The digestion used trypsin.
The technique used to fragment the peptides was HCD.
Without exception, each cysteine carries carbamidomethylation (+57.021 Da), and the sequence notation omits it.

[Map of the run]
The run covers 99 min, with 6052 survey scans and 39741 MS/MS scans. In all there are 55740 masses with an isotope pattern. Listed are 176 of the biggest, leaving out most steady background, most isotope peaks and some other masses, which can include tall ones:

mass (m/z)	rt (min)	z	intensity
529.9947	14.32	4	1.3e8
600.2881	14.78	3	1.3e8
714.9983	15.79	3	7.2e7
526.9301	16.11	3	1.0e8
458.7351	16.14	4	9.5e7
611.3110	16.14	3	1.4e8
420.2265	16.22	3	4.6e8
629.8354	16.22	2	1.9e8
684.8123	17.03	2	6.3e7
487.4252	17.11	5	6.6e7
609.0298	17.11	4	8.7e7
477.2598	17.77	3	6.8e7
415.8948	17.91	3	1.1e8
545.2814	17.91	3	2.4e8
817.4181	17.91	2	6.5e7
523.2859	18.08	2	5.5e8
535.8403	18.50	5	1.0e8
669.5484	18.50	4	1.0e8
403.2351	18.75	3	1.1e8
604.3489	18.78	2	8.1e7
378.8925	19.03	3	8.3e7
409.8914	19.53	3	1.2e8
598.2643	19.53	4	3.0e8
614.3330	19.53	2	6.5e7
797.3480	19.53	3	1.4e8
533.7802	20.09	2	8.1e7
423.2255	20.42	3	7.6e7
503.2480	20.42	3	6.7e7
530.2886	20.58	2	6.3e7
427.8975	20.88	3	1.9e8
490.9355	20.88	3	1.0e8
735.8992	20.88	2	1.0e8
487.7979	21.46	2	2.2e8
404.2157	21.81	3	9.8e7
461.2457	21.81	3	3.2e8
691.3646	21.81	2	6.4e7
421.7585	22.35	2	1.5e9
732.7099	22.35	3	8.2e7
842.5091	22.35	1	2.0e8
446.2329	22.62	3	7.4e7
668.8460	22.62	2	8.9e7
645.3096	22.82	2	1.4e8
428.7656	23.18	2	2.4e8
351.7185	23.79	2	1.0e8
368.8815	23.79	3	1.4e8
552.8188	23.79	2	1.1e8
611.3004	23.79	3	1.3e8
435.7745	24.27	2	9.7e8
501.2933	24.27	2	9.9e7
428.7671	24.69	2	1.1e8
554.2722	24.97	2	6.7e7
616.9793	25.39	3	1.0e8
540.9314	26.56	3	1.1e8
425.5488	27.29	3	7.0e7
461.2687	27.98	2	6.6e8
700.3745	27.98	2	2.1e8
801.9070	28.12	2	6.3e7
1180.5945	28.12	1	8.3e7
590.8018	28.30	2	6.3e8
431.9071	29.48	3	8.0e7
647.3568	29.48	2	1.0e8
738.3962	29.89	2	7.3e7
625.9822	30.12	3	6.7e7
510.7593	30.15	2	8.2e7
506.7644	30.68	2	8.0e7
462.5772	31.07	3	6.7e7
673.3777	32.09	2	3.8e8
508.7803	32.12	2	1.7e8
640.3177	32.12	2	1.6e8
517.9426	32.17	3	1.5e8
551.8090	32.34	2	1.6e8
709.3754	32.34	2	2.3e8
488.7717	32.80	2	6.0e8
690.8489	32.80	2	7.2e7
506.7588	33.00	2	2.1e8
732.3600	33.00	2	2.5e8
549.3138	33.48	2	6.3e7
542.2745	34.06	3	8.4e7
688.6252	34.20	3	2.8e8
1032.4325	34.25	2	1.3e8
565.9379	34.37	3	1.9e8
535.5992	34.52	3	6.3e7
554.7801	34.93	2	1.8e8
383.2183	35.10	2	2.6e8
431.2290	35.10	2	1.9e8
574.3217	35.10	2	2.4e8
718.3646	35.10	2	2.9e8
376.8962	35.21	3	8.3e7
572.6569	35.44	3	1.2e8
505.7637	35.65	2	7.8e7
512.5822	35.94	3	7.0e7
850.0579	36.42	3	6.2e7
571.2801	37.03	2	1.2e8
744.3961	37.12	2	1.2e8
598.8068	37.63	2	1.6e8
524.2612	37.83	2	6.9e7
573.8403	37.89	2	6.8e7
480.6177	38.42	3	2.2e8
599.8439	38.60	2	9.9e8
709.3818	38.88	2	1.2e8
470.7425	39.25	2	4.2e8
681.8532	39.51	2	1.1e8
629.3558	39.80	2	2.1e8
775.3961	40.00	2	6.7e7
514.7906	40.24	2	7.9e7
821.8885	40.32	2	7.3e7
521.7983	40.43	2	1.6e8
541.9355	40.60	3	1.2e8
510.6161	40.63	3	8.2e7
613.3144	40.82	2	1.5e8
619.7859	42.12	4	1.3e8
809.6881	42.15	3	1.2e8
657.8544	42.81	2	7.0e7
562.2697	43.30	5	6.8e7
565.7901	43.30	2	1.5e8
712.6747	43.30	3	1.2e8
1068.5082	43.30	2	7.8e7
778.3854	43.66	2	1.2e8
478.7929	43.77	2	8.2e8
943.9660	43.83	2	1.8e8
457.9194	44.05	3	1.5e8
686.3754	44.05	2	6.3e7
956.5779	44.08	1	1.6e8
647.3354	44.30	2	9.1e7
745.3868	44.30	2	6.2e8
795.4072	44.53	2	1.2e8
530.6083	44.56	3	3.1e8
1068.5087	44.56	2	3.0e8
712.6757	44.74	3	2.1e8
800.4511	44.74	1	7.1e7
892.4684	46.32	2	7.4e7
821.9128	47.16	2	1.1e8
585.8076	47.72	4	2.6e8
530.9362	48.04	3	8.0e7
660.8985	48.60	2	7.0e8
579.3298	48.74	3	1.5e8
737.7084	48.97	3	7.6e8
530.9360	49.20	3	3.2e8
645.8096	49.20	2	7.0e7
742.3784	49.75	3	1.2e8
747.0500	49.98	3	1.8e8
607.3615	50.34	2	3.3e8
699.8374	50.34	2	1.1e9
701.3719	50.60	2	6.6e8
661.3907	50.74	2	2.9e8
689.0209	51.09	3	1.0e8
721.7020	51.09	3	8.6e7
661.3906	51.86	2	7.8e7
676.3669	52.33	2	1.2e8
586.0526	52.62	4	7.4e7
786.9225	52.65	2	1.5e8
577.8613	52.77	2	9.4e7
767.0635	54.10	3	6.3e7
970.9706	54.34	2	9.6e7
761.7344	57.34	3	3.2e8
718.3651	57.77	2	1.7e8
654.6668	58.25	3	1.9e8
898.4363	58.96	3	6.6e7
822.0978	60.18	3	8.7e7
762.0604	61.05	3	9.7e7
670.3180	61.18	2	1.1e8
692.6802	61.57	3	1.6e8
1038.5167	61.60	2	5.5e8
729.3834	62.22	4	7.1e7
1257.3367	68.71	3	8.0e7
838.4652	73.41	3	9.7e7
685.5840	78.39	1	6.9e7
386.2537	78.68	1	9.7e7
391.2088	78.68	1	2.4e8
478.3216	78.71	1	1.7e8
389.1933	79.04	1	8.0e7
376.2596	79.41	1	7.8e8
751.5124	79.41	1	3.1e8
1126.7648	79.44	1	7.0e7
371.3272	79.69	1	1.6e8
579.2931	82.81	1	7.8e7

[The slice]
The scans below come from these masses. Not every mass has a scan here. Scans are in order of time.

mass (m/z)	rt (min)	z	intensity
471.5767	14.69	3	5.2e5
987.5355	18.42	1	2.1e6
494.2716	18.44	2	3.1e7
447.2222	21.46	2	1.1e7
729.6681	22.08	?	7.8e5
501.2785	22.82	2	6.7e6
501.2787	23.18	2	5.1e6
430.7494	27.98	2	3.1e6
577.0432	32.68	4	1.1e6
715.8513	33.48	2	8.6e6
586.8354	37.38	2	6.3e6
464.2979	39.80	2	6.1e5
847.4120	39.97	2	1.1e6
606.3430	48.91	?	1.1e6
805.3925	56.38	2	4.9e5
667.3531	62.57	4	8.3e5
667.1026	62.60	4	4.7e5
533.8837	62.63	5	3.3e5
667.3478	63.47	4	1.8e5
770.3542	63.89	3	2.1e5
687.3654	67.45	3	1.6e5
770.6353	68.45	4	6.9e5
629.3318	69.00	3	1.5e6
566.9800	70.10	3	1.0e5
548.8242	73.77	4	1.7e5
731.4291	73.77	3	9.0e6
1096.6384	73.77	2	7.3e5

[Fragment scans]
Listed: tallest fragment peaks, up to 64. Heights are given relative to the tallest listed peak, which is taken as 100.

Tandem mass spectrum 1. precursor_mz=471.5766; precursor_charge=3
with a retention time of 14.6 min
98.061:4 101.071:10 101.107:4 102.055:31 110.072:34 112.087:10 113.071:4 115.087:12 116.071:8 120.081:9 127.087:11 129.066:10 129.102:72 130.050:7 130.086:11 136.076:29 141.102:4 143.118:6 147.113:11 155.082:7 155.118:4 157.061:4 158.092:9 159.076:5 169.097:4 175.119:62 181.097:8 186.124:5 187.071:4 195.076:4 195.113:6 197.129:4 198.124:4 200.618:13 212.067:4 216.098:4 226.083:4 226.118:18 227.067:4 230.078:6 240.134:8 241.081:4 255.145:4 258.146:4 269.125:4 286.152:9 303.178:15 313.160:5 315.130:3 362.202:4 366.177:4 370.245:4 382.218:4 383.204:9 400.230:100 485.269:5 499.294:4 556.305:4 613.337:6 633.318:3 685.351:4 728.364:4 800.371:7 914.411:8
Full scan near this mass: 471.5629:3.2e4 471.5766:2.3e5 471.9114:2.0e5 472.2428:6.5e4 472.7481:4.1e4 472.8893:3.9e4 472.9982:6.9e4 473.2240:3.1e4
Peptide: KIQN[Deamidated]AEDNVPQR
Confidence: 0.90
Also possible: KIQ[Deamidated]NAEDNVPQR, probability 0.05
Interpreted peaks for the first candidate: 175.119 is y1 | 303.178 is y2 | 400.230 is y3 | 200.618 is y3++ | 499.294 is y4 | 613.337 is y5 | 728.364 is y6 | 370.245 is b3 | 485.269 is b4 | 556.305 is b5 | 685.351 is b6 | 800.371 is b7 | 914.411 is b8 | 158.092 is y1-NH3 | 286.152 is y2-NH3 | 382.218 is y3-H2O | 383.204 is y3-NH3 | 101.107 is a1 | 315.130 is QN[Deamidated]A internal | 101.071 is imm. Q | 102.055 is imm. E | 112.087 is imm. R-NH3

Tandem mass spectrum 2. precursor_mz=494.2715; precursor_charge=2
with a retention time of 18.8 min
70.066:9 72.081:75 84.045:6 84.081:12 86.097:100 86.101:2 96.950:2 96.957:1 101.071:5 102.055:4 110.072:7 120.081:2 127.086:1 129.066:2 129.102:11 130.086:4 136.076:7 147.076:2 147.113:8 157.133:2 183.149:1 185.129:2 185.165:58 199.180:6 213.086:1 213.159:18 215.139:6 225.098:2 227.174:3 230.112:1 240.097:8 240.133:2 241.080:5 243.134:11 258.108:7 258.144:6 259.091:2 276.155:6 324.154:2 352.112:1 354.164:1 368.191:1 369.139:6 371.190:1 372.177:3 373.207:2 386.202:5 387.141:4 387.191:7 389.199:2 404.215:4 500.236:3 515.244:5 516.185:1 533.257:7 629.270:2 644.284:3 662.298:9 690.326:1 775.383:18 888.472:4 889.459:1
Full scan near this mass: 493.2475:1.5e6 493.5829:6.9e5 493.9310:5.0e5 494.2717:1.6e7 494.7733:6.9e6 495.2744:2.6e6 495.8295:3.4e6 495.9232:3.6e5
Peptide: VLLEEQEK
Confidence: 0.99
Also possible: none found
Interpreted peaks: 147.113 is y1 | 276.155 is y2 | 404.215 is y3 | 533.257 is y4 | 662.298 is y5 | 775.383 is y6 | 888.472 is y7 | 213.159 is b2 | 129.102 is y1-H2O | 130.086 is y1-NH3 | 258.144 is y2-H2O | 386.202 is y3-H2O | 387.191 is y3-NH3 | 515.244 is y4-H2O | 644.284 is y5-H2O | 185.165 is a2 | 199.180 is LL-CO internal | 215.139 is LE-CO internal | 227.174 is LL internal | 230.112 is EQ-CO internal | 240.097 is EQ-H2O internal | 241.080 is EE-H2O internal | 243.134 is LE internal | 258.108 is EQ internal | 259.091 is EE internal | 354.164 is LEE-H2O internal | 372.177 is LEE internal | 500.236 is LEEQ internal | 72.081 is imm. V | 84.045 is imm. E-H2O | 84.081 is imm. K-NH3 | 86.097 is imm. L/I | 101.071 is imm. Q | 102.055 is imm. E

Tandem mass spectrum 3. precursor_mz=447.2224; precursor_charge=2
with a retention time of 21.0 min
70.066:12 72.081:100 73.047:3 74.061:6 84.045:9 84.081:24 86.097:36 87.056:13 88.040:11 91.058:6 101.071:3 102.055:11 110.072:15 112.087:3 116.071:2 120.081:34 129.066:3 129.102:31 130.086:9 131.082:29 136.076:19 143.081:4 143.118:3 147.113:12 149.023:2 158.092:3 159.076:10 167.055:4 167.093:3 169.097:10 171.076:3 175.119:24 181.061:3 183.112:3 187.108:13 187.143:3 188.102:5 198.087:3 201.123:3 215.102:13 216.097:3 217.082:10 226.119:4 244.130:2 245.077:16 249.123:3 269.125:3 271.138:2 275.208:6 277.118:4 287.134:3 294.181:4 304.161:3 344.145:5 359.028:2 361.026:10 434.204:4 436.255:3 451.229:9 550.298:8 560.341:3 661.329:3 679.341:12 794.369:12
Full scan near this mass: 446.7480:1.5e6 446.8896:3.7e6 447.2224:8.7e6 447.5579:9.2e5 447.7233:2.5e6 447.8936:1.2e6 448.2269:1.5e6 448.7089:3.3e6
Peptide: VDEVFER
Confidence: 0.99
Also possible: none found
Interpreted peaks: 175.119 is y1 | 304.161 is y2 | 451.229 is y3 | 550.298 is y4 | 679.341 is y5 | 794.369 is y6 | 215.102 is b2 | 344.145 is b3 | 158.092 is y1-NH3 | 287.134 is y2-NH3 | 434.204 is y3-NH3 | 661.329 is y5-H2O | 187.108 is a2 | 72.081 is imm. V | 84.045 is imm. E-H2O | 88.040 is imm. D | 102.055 is imm. E | 112.087 is imm. R-NH3 | 120.081 is imm. F

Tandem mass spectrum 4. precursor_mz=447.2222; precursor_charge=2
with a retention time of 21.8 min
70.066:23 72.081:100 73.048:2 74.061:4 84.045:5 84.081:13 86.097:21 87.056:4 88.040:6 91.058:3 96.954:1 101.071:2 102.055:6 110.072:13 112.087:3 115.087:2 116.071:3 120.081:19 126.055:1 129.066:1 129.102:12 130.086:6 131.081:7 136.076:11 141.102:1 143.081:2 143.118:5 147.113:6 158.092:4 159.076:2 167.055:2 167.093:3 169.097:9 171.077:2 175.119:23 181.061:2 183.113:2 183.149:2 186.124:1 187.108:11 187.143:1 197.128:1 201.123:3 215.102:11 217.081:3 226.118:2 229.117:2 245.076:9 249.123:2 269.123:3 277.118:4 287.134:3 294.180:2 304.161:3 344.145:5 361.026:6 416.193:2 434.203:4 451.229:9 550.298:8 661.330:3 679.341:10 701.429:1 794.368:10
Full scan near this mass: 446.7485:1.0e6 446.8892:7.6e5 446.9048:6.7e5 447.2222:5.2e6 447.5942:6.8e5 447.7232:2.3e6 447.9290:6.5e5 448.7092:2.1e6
Same precursor as scan 3. Recurring here: that scan's b2, b3, y1, y2, y3, y4, y5 and y6.
Peptide: VDEVFER
Confidence: 0.99
Also possible: none found
Interpreted peaks: 175.119 is y1 | 304.161 is y2 | 451.229 is y3 | 550.298 is y4 | 679.341 is y5 | 794.368 is y6 | 215.102 is b2 | 344.145 is b3 | 158.092 is y1-NH3 | 287.134 is y2-NH3 | 434.203 is y3-NH3 | 661.330 is y5-H2O | 187.108 is a2 | 201.123 is EV-CO internal | 217.081 is DE-CO internal | 229.117 is EV internal | 245.076 is DE internal | 249.123 is FE-CO internal | 277.118 is FE internal | 72.081 is imm. V | 84.045 is imm. E-H2O | 88.040 is imm. D | 102.055 is imm. E | 112.087 is imm. R-NH3 | 120.081 is imm. F

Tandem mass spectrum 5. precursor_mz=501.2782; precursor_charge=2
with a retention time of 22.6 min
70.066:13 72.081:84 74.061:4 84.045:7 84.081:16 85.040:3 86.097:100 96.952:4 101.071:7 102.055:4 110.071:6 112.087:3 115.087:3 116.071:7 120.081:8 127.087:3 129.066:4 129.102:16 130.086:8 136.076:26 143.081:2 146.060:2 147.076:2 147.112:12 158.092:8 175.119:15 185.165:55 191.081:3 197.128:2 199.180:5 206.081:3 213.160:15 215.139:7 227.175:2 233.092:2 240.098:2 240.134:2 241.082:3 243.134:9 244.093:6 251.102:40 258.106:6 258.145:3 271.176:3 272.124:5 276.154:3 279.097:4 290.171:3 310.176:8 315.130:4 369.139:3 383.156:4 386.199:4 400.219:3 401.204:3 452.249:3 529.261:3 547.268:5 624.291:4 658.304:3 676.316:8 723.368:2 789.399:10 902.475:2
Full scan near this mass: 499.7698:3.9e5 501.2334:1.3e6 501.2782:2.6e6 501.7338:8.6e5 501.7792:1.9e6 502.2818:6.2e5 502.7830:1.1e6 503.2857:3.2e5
Against scan 2, this peptide measures about 14.01 Da heavier. Shared peaks include that scan's b2 and y1. Moved by the same mass: scan 2's y2 to 290.171, y4 to 547.268, y5 to 676.316, y6 to 789.399, y7 to 902.475.
Peptide: VLLEEQE[Methyl]K
Confidence: 0.50
Also possible: VLLEE[Methyl]QEK, probability 0.25
Interpreted peaks for the first candidate: 147.112 is y1 | 290.171 is y2 | 547.268 is y4 | 676.316 is y5 | 789.399 is y6 | 902.475 is y7 | 213.160 is b2 | 129.102 is y1-H2O | 130.086 is y1-NH3 | 400.219 is y3-H2O | 401.204 is y3-NH3 | 529.261 is y4-H2O | 658.304 is y5-H2O | 386.199 is y6-H2O++ | 185.165 is a2 | 199.180 is LL-CO internal | 215.139 is LE-CO internal | 227.175 is LL internal | 240.098 is EQ-H2O internal | 243.134 is LE internal | 258.106 is EQ internal | 272.124 is QE[Methyl] internal | 72.081 is imm. V | 84.045 is imm. E-H2O | 84.081 is imm. K-NH3 | 86.097 is imm. L/I | 101.071 is imm. Q | 102.055 is imm. E

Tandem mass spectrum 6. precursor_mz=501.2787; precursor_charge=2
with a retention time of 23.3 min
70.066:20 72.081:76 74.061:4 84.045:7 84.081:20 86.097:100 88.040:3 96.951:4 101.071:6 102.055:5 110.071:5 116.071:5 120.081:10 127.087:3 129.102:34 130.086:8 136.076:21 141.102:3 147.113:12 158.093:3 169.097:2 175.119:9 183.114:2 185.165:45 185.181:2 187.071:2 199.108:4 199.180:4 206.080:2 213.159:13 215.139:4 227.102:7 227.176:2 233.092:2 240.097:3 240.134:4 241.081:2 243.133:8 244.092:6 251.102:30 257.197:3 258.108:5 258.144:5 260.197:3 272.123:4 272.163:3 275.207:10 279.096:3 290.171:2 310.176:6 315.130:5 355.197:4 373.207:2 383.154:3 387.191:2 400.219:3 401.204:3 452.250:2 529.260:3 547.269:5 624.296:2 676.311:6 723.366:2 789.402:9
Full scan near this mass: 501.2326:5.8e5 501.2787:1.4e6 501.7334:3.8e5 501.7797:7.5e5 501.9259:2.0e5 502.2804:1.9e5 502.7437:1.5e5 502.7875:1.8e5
Compared with scan 2, the neutral mass is about 14.01 Da heavier. Shared peaks include that scan's b2 and y1. Moved by the same mass: that scan's y2 to 290.171, y4 to 547.269, y5 to 676.311, y6 to 789.402.
Peptide: VLLEEQE[Methyl]K
Confidence: 0.75
Also possible: none found
Interpreted peaks: 147.113 is y1 | 290.171 is y2 | 547.269 is y4 | 676.311 is y5 | 789.402 is y6 | 213.159 is b2 | 129.102 is y1-H2O | 130.086 is y1-NH3 | 272.163 is y2-H2O | 400.219 is y3-H2O | 401.204 is y3-NH3 | 529.260 is y4-H2O | 185.165 is a2 | 199.180 is LL-CO internal | 215.139 is LE-CO internal | 227.176 is LL internal | 240.097 is EQ-H2O internal | 243.133 is LE internal | 258.108 is EQ internal | 272.123 is QE[Methyl] internal | 72.081 is imm. V | 84.045 is imm. E-H2O | 84.081 is imm. K-NH3 | 86.097 is imm. L/I | 101.071 is imm. Q | 102.055 is imm. E

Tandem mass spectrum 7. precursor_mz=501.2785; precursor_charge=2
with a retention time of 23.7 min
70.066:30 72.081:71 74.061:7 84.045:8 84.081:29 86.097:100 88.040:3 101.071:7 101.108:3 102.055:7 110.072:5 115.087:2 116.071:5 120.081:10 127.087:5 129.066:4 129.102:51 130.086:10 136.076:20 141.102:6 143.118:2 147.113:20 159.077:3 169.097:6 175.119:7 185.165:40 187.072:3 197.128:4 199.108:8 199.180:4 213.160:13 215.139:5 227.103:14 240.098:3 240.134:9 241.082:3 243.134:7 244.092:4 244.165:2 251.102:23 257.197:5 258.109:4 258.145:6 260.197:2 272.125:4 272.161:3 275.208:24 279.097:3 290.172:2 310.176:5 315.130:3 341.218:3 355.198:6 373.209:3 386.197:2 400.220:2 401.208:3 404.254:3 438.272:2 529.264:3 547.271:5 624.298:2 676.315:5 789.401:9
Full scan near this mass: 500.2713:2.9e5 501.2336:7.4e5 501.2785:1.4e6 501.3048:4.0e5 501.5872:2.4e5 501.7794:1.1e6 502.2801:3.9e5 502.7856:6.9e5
Against scan 2, this peptide measures about 14.01 Da heavier. The peaks in common include scan 2's b2 and y1. Moved by the same mass: scan 2's y2 to 290.172, y4 to 547.271, y5 to 676.315, y6 to 789.401.
Peptide: VLLEEQE[Methyl]K
Confidence: 0.75
Also possible: none found
Interpreted peaks: 147.113 is y1 | 290.172 is y2 | 547.271 is y4 | 676.315 is y5 | 789.401 is y6 | 213.160 is b2 | 129.102 is y1-H2O | 130.086 is y1-NH3 | 272.161 is y2-H2O | 400.220 is y3-H2O | 401.208 is y3-NH3 | 529.264 is y4-H2O | 386.197 is y6-H2O++ | 185.165 is a2 | 215.139 is LE-CO internal | 240.098 is EQ-H2O internal | 243.134 is LE internal | 258.109 is EQ internal | 272.125 is QE[Methyl] internal | 72.081 is imm. V | 84.045 is imm. E-H2O | 84.081 is imm. K-NH3 | 86.097 is imm. L/I | 101.071 is imm. Q | 101.108 is imm. K | 102.055 is imm. E

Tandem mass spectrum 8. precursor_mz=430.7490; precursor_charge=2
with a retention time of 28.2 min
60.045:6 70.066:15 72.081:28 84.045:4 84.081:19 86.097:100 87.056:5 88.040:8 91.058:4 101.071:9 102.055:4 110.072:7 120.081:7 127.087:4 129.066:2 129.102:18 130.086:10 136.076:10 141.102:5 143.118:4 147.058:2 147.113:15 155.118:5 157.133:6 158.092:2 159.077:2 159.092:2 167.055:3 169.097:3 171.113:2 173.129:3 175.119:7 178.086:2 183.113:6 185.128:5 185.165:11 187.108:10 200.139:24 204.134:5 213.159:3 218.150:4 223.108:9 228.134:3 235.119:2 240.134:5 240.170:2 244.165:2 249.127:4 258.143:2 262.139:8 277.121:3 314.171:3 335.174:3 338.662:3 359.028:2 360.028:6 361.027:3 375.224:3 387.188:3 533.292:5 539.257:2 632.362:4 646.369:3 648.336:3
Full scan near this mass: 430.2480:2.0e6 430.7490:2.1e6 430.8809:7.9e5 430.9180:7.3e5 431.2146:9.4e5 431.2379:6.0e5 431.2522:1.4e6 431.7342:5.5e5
Peptide: LVALEMGK
Confidence: 0.65
Also possible: none found
Interpreted peaks: 147.113 is y1 | 204.134 is y2 | 335.174 is y3 | 648.336 is y6 | 213.159 is b2 | 129.102 is y1-H2O | 130.086 is y1-NH3 | 187.108 is y2-NH3 | 185.165 is a2 | 314.171 is ALE internal | 72.081 is imm. V | 84.045 is imm. E-H2O | 84.081 is imm. K-NH3 | 86.097 is imm. L/I | 102.055 is imm. E

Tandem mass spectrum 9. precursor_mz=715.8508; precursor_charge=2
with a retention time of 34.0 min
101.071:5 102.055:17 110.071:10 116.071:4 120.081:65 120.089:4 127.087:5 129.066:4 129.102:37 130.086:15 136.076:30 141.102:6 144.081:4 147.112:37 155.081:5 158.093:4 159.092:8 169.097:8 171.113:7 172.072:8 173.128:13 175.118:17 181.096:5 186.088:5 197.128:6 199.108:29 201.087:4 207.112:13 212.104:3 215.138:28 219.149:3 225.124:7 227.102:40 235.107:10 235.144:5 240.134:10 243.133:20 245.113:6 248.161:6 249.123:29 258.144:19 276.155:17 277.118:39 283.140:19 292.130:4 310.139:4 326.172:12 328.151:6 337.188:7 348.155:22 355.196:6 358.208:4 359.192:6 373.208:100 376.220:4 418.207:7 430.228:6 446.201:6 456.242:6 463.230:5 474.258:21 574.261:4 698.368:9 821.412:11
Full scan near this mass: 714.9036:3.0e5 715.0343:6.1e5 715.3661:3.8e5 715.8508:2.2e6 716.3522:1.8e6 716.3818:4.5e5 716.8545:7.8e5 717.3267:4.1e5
Peptide: FEAYVPANYQTK
Confidence: 0.99
Also possible: none found
Interpreted peaks: 147.112 is y1 | 248.161 is y2 | 376.220 is y3 | 821.412 is y7 | 277.118 is b2 | 348.155 is b3 | 129.102 is y1-H2O | 130.086 is y1-NH3 | 358.208 is y3-H2O | 359.192 is y3-NH3 | 249.123 is a2 | 283.140 is PAN internal | 446.201 is PANY internal | 574.261 is PANYQ internal | 101.071 is imm. Q | 102.055 is imm. E | 120.081 is imm. F | 136.076 is imm. Y

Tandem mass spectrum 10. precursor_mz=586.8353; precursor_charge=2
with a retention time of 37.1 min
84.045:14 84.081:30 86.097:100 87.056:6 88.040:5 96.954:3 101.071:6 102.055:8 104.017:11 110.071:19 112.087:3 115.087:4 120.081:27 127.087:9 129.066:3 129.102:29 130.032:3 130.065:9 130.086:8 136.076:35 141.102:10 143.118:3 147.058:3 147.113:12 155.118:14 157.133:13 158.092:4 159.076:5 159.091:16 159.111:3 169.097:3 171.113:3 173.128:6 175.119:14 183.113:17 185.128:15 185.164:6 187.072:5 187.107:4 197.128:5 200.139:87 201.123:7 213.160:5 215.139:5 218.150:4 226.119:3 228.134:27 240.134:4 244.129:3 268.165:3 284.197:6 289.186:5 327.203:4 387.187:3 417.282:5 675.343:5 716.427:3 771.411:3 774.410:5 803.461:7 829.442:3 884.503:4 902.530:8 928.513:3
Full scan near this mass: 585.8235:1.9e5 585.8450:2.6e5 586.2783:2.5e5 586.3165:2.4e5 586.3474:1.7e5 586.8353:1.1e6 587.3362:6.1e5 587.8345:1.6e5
Peptide: unknown

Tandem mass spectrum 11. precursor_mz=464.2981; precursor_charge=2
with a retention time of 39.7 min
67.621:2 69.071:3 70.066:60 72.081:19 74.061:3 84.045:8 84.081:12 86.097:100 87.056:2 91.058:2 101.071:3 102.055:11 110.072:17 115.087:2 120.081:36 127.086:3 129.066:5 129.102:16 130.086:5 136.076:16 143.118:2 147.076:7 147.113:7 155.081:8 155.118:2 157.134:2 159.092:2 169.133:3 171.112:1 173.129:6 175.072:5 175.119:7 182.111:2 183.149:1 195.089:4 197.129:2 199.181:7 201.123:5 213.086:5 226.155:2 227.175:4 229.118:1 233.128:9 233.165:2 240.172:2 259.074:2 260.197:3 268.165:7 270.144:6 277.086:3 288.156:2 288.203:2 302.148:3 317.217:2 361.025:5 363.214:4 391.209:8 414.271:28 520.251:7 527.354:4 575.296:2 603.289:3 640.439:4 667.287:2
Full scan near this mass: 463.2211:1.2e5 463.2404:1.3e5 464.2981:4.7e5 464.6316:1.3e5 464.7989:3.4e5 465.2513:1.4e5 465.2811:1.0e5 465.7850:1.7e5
Peptide: SSILIPGIK
Confidence: 0.75
Also possible: SSLLIPGIK, probability 0.25
Interpreted peaks for the first candidate: 147.113 is y1 | 260.197 is y2 | 317.217 is y3 | 414.271 is y4 | 527.354 is y5 | 640.439 is y6 | 175.072 is b2 | 288.156 is b3 | 129.102 is y1-H2O | 130.086 is y1-NH3 | 270.144 is b3-H2O | 147.076 is a2 | 127.086 is PG-CO internal | 143.118 is GI-CO internal | 155.081 is PG internal | 171.112 is GI internal | 173.129 is SI-CO internal | 199.181 is IL-CO internal | 201.123 is SI internal | 227.175 is IL internal | 268.165 is IPG internal | 70.066 is imm. P | 84.081 is imm. K-NH3 | 86.097 is imm. L/I

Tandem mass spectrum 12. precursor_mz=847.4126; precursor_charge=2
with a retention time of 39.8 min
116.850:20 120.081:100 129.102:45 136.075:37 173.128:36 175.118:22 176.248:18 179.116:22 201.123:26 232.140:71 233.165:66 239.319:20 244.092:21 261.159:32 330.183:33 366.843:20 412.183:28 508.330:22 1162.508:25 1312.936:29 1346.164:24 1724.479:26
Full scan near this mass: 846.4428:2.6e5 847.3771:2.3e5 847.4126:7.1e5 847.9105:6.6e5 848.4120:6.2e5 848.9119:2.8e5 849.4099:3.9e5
Peptide: FISIANSINENSGDGR
Confidence: 0.85
Also possible: none found
Interpreted peaks: 175.118 is y1 | 232.140 is y2 | 1162.508 is y11 | 261.159 is b2 | 330.183 is b3-H2O | 233.165 is a2 | 173.128 is IS-CO internal | 201.123 is IS internal | 244.092 is NE internal | 120.081 is imm. F

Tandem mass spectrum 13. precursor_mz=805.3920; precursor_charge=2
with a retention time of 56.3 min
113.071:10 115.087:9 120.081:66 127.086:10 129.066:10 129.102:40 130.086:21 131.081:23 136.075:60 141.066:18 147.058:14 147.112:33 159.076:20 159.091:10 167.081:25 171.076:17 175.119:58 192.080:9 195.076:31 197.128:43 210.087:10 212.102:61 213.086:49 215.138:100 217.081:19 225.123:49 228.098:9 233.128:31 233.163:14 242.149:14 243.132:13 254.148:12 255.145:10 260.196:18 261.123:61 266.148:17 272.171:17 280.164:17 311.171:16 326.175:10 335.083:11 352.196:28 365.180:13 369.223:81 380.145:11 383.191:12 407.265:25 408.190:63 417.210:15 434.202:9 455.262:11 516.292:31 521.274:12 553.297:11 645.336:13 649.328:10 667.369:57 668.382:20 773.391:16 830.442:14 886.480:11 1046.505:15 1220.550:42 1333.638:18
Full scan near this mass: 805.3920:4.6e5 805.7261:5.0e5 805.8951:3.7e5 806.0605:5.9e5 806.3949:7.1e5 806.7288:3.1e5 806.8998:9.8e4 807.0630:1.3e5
Peptide: ELGTSEYYPYFIK
Confidence: 0.99
Also possible: none found
Interpreted peaks: 147.112 is y1 | 260.196 is y2 | 407.265 is y3 | 830.442 is y6 | 243.132 is b2 | 129.102 is y1-H2O | 130.086 is y1-NH3 | 553.297 is y4-NH3 | 225.123 is b2-H2O | 383.191 is b4-H2O | 215.138 is a2 | 380.145 is SEY internal | 408.190 is PYF internal | 521.274 is PYFI internal | 120.081 is imm. F | 136.075 is imm. Y

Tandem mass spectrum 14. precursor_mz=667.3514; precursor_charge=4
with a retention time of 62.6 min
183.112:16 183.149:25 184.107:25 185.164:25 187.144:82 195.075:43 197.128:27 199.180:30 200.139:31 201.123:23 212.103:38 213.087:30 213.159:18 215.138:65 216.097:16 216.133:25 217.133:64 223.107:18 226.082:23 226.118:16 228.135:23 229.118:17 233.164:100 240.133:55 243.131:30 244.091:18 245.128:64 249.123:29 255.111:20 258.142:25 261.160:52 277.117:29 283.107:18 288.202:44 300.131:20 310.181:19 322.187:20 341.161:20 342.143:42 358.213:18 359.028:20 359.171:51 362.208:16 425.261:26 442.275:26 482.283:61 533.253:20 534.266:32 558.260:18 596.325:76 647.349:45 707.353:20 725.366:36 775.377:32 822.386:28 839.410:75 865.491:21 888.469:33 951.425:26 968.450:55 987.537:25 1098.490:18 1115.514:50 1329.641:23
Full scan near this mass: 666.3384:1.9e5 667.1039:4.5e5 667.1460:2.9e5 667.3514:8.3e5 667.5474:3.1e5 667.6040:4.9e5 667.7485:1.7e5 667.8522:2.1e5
Peptide: NPFLFKSNKFLTLFENENGHIR isolated at M+1
Confidence: 0.75
Also possible: NPFLFKSN[Deamidated]KFLTLFENENGHIR, probability 0.20
Interpreted peaks for the first candidate: 288.202 is y2 | 425.261 is y3 | 482.283 is y4 | 596.325 is y5 | 725.366 is y6 | 839.410 is y7 | 968.450 is y8 | 1115.514 is y9 | 558.260 is y9++ | 1329.641 is y11 | 212.103 is b2 | 359.171 is b3 | 707.353 is y6-H2O | 822.386 is y7-NH3 | 951.425 is y8-NH3 | 1098.490 is y9-NH3 | 195.075 is b2-NH3 | 341.161 is b3-H2O | 342.143 is b3-NH3 | 184.107 is a2 | 358.213 is PFL internal | 362.208 is FLT internal

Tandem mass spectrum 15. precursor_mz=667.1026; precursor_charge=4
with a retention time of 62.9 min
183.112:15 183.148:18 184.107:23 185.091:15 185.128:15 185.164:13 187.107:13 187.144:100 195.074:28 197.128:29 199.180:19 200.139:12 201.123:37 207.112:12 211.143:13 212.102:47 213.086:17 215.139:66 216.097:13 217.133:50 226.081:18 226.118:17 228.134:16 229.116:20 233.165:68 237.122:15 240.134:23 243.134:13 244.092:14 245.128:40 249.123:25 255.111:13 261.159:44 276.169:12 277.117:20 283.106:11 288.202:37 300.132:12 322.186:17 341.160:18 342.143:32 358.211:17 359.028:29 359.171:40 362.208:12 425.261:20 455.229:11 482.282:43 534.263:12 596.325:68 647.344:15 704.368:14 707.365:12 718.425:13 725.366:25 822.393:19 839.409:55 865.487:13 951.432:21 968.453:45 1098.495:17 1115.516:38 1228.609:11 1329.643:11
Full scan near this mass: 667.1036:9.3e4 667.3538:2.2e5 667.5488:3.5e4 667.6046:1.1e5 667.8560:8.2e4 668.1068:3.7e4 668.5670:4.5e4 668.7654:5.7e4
Peptide: NPFLFKSNKFLTLFENENGHIR
Confidence: 0.99
Also possible: none found
Interpreted peaks: 288.202 is y2 | 425.261 is y3 | 482.282 is y4 | 596.325 is y5 | 725.366 is y6 | 839.409 is y7 | 968.453 is y8 | 1115.516 is y9 | 1228.609 is y10 | 1329.643 is y11 | 212.102 is b2 | 359.171 is b3 | 951.432 is y8-NH3 | 1098.495 is y9-NH3 | 195.074 is b2-NH3 | 341.160 is b3-H2O | 342.143 is b3-NH3 | 455.229 is b4-NH3 | 184.107 is a2 | 358.211 is PFL internal | 362.208 is FLT internal

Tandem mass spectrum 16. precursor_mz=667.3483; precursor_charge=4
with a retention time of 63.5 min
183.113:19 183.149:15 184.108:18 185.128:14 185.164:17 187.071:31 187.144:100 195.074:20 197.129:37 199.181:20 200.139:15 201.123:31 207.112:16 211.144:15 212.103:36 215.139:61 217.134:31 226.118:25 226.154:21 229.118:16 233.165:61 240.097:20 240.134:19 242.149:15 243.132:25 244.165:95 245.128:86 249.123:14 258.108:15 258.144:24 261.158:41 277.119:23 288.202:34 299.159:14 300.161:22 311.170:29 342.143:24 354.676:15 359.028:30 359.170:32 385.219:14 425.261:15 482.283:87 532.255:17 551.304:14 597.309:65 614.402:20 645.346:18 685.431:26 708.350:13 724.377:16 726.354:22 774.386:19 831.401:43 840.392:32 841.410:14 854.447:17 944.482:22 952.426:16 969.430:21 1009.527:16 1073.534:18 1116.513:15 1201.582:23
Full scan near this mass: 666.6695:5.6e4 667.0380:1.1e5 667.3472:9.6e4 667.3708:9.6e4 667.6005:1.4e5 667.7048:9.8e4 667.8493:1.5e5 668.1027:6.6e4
Against scan 15, the neutral mass is about 0.98 Da heavier. Recurring here: scan 15's b2, b3, y2, y3 and y4. Shifted by that mass: scan 15's y5 to 597.309, y6 to 726.354, y7 to 840.392, y8 to 969.430, y9 to 1116.513.
Peptide: NPFLFKSNKFLTLFENEN[Deamidated]GHIR
Confidence: 0.90
Also possible: none found
Interpreted peaks: 288.202 is y2 | 425.261 is y3 | 482.283 is y4 | 597.309 is y5 | 299.159 is y5++ | 726.354 is y6 | 840.392 is y7 | 969.430 is y8 | 1116.513 is y9 | 212.103 is b2 | 359.170 is b3 | 708.350 is y6-H2O | 354.676 is y6-H2O++ | 195.074 is b2-NH3 | 342.143 is b3-NH3 | 184.108 is a2

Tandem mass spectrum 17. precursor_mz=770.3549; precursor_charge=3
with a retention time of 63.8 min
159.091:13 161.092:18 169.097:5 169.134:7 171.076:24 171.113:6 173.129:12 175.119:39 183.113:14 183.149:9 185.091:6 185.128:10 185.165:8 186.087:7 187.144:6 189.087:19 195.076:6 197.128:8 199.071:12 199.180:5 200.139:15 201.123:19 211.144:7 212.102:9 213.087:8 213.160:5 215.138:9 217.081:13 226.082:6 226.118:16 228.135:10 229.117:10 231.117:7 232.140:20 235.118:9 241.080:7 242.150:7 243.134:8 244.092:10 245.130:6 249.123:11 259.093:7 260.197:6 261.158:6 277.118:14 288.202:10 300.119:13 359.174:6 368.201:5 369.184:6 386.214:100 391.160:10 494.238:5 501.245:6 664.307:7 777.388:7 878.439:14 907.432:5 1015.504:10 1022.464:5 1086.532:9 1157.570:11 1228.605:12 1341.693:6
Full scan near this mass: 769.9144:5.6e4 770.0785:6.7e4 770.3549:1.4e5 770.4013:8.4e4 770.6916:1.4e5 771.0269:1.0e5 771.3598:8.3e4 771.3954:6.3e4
Peptide: TSEEFENMLAAAHTLYDPNR
Confidence: 0.99
Also possible: none found
Interpreted peaks: 175.119 is y1 | 386.214 is y3 | 501.245 is y4 | 664.307 is y5 | 777.388 is y6 | 878.439 is y7 | 1015.504 is y8 | 1086.532 is y9 | 1157.570 is y10 | 1228.605 is y11 | 1341.693 is y12 | 189.087 is b2 | 368.201 is y3-H2O | 171.076 is b2-H2O | 300.119 is b3-H2O | 161.092 is a2 | 185.091 is DP-CO internal | 185.128 is LA internal | 187.144 is TL-CO internal | 197.128 is TL-H2O internal | 199.071 is SE-H2O internal | 212.102 is PN internal | 213.087 is DP internal | 215.138 is TL internal | 217.081 is SE internal | 226.082 is EN-H2O internal | 241.080 is EE-H2O internal | 244.092 is EN internal | 245.130 is ML internal | 249.123 is EF-CO internal | 259.093 is EE internal | 277.118 is EF internal | 359.174 is NML internal | 391.160 is FEN internal

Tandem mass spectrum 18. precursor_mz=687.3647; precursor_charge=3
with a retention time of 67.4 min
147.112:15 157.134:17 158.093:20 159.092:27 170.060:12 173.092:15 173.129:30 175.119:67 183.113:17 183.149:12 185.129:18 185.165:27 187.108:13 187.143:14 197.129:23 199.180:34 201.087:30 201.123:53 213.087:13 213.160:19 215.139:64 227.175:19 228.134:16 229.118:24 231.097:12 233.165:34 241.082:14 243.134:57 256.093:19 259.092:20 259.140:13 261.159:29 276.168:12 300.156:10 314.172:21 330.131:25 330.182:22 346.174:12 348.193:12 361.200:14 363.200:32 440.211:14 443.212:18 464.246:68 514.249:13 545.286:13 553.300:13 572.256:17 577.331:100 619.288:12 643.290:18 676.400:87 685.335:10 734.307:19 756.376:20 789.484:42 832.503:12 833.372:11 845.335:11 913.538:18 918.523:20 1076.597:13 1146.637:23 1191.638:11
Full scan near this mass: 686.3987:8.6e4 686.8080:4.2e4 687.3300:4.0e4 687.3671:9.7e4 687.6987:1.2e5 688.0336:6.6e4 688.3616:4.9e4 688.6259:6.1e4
Peptide: IEAEELALDGTEIVITSTR
Confidence: 0.99
Also possible: none found
Interpreted peaks: 175.119 is y1 | 276.168 is y2 | 363.200 is y3 | 464.246 is y4 | 577.331 is y5 | 676.400 is y6 | 789.484 is y7 | 918.523 is y8 | 1076.597 is y10 | 1191.638 is y11 | 243.134 is b2 | 314.172 is b3 | 443.212 is b4 | 572.256 is b5 | 685.335 is b6 | 756.376 is b7 | 158.093 is y1-NH3 | 259.140 is y2-NH3 | 346.174 is y3-NH3 | 215.139 is a2 | 157.134 is LA-CO internal | 173.092 is EA-CO internal | 185.129 is LA internal | 185.165 is IV-CO internal | 201.087 is EA internal | 201.123 is LD-CO internal | 213.087 is TE-H2O internal | 213.160 is IV internal | 229.118 is LD internal | 231.097 is TE internal | 241.082 is EE-H2O internal | 259.092 is EE internal | 300.156 is ALD internal | 330.131 is EAE internal

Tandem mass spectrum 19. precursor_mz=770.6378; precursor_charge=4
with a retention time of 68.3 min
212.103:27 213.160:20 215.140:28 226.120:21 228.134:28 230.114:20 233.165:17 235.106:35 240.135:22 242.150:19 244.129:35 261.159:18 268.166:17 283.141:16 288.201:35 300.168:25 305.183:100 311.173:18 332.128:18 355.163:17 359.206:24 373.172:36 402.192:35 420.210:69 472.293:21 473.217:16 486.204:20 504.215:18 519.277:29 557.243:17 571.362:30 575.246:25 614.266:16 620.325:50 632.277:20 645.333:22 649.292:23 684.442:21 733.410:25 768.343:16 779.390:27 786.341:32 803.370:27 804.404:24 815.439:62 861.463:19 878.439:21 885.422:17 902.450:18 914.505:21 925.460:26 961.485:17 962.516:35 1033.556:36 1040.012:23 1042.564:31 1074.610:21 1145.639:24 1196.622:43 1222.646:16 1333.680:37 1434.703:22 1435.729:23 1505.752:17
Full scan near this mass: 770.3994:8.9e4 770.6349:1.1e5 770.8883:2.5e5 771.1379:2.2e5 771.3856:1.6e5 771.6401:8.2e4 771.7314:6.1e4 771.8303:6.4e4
Peptide: not identified

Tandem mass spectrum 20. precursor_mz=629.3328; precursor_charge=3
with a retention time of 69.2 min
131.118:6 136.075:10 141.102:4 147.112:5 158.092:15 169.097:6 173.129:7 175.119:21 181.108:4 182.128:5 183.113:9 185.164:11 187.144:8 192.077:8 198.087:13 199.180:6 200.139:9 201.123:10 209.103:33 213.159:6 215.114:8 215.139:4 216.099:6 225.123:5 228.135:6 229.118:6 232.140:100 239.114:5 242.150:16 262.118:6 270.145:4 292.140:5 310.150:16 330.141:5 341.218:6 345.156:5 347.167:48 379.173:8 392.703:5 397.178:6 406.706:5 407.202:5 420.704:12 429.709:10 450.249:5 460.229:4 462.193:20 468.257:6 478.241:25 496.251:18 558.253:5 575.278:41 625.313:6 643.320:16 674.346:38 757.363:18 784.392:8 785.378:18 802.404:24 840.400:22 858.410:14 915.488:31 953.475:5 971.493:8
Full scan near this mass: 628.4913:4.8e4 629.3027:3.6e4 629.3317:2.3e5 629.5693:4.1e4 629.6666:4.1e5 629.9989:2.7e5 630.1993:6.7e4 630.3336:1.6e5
Peptide: AHTSVFNTLLQVLDDGR
Confidence: 0.99
Also possible: none found
Interpreted peaks: 175.119 is y1 | 232.140 is y2 | 347.167 is y3 | 462.193 is y4 | 575.278 is y5 | 674.346 is y6 | 802.404 is y7 | 915.488 is y8 | 209.103 is b2 | 310.150 is b3 | 397.178 is b4 | 496.251 is b5 | 643.320 is b6 | 757.363 is b7 | 858.410 is b8 | 429.709 is b8++ | 971.493 is b9 | 158.092 is y1-NH3 | 215.114 is y2-NH3 | 330.141 is y3-NH3 | 558.253 is y5-NH3 | 784.392 is y7-H2O | 785.378 is y7-NH3 | 392.703 is y7-H2O++ | 292.140 is b3-H2O | 379.173 is b4-H2O | 478.241 is b5-H2O | 625.313 is b6-H2O | 840.400 is b8-H2O | 420.704 is b8-H2O++ | 953.475 is b9-H2O | 181.108 is a2 | 468.257 is a5 | 185.164 is VL-CO internal | 187.144 is TL-CO internal | 198.087 is NT-H2O internal | 200.139 is QV-CO internal | 201.123 is LD-CO internal | 213.159 is VL internal | 215.139 is TL internal | 216.099 is NT internal | 228.135 is QV internal | 229.118 is LD internal | 239.114 is HT internal | 242.150 is LQ internal | 262.118 is FN internal | 341.218 is LQV internal

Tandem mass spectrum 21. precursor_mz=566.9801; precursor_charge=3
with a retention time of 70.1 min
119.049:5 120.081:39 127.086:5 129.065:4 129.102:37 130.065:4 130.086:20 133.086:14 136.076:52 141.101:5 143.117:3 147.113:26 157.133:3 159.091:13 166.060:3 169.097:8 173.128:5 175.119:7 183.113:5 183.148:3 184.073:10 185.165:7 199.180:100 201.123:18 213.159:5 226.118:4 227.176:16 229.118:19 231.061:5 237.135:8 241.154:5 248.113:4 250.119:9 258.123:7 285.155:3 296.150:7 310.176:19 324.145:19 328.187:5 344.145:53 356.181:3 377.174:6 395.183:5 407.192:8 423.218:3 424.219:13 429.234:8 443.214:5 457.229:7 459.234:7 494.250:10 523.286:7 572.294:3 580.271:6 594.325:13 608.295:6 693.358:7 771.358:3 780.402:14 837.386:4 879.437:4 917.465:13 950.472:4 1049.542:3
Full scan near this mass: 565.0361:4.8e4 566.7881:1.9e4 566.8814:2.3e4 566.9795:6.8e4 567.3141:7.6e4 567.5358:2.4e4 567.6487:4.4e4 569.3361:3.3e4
Peptide: LILDDLVHWAVNYK
Confidence: 0.99
Also possible: none found
Interpreted peaks: 147.113 is y1 | 310.176 is y2 | 424.219 is y3 | 523.286 is y4 | 594.325 is y5 | 780.402 is y6 | 917.465 is y7 | 459.234 is y7++ | 227.176 is b2 | 129.102 is y1-H2O | 130.086 is y1-NH3 | 407.192 is y3-NH3 | 199.180 is a2 | 185.165 is LV-CO internal | 201.123 is LD-CO internal | 213.159 is LV internal | 229.118 is LD internal | 231.061 is DD internal | 237.135 is VH internal | 258.123 is WA internal | 285.155 is AVN internal | 296.150 is HW-CO internal | 324.145 is HW internal | 328.187 is DLV internal | 344.145 is LDD internal | 395.183 is HWA internal | 443.214 is DDLV internal | 457.229 is ILDD internal | 494.250 is VHWA internal | 136.076 is imm. Y | 159.091 is imm. W

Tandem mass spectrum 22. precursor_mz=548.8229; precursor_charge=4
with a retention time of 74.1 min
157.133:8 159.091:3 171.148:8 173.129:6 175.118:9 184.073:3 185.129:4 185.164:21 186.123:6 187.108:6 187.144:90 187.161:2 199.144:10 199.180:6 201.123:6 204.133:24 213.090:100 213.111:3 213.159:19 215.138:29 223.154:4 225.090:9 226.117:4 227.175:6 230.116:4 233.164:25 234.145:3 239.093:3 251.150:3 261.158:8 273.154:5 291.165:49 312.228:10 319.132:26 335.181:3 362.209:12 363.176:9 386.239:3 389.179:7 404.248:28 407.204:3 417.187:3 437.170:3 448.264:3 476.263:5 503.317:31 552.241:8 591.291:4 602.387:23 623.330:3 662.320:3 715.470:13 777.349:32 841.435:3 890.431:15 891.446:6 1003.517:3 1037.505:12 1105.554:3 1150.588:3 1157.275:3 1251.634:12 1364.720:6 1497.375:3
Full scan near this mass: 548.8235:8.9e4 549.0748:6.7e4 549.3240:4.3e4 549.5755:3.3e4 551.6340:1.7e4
Peptide: TIFLPQHIDADLILVVLSGK
Confidence: 0.99
Also possible: none found
Interpreted peaks: 204.133 is y2 | 291.165 is y3 | 404.248 is y4 | 503.317 is y5 | 602.387 is y6 | 715.470 is y7 | 215.138 is b2 | 362.209 is b3 | 1251.634 is b11 | 1364.720 is b12 | 186.123 is y2-H2O | 187.108 is y2-NH3 | 273.154 is y3-H2O | 386.239 is y4-H2O | 187.144 is a2 | 171.148 is VV-CO internal | 173.129 is LS-CO internal | 185.164 is LV-CO internal | 199.144 is VV internal | 199.180 is LI-CO internal | 201.123 is LS internal | 213.159 is LV internal | 223.154 is HI-CO internal | 226.117 is PQ internal | 227.175 is LI internal | 233.164 is IF-CO internal | 251.150 is HI internal | 261.158 is IF internal | 312.228 is LVV internal | 363.176 is PQH internal | 476.263 is LPQH internal | 591.291 is PQHID internal | 662.320 is PQHIDA internal

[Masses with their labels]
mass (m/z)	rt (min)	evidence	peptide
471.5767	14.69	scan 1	KIQN[Deamidated]AEDNVPQR (site uncertain)
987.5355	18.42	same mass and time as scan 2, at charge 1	VLLEEQEK
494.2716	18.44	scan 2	VLLEEQEK
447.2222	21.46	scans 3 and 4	VDEVFER
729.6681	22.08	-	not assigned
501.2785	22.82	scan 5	VLLEEQE[Methyl]K (uncertain)
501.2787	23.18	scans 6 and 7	VLLEEQE[Methyl]K (uncertain)
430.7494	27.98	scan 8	LVALEMGK (uncertain)
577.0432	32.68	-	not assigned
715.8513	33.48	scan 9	FEAYVPANYQTK
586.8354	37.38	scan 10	not assigned
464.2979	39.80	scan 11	SSILIPGIK (I or L uncertain)
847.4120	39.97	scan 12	FISIANSINENSGDGR
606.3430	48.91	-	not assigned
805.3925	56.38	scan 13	ELGTSEYYPYFIK
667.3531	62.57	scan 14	NPFLFKSNKFLTLFENENGHIR isolated at M+1 (uncertain)
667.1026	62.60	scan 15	NPFLFKSNKFLTLFENENGHIR
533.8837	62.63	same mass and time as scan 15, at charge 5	NPFLFKSNKFLTLFENENGHIR
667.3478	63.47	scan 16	NPFLFKSNKFLTLFENEN[Deamidated]GHIR
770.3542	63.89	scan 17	TSEEFENMLAAAHTLYDPNR
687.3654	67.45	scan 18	IEAEELALDGTEIVITSTR
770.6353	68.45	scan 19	not assigned
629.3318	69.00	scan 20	AHTSVFNTLLQVLDDGR
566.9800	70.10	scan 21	LILDDLVHWAVNYK
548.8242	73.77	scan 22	TIFLPQHIDADLILVVLSGK
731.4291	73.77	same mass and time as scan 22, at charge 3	TIFLPQHIDADLILVVLSGK
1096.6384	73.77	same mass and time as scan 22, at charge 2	TIFLPQHIDADLILVVLSGK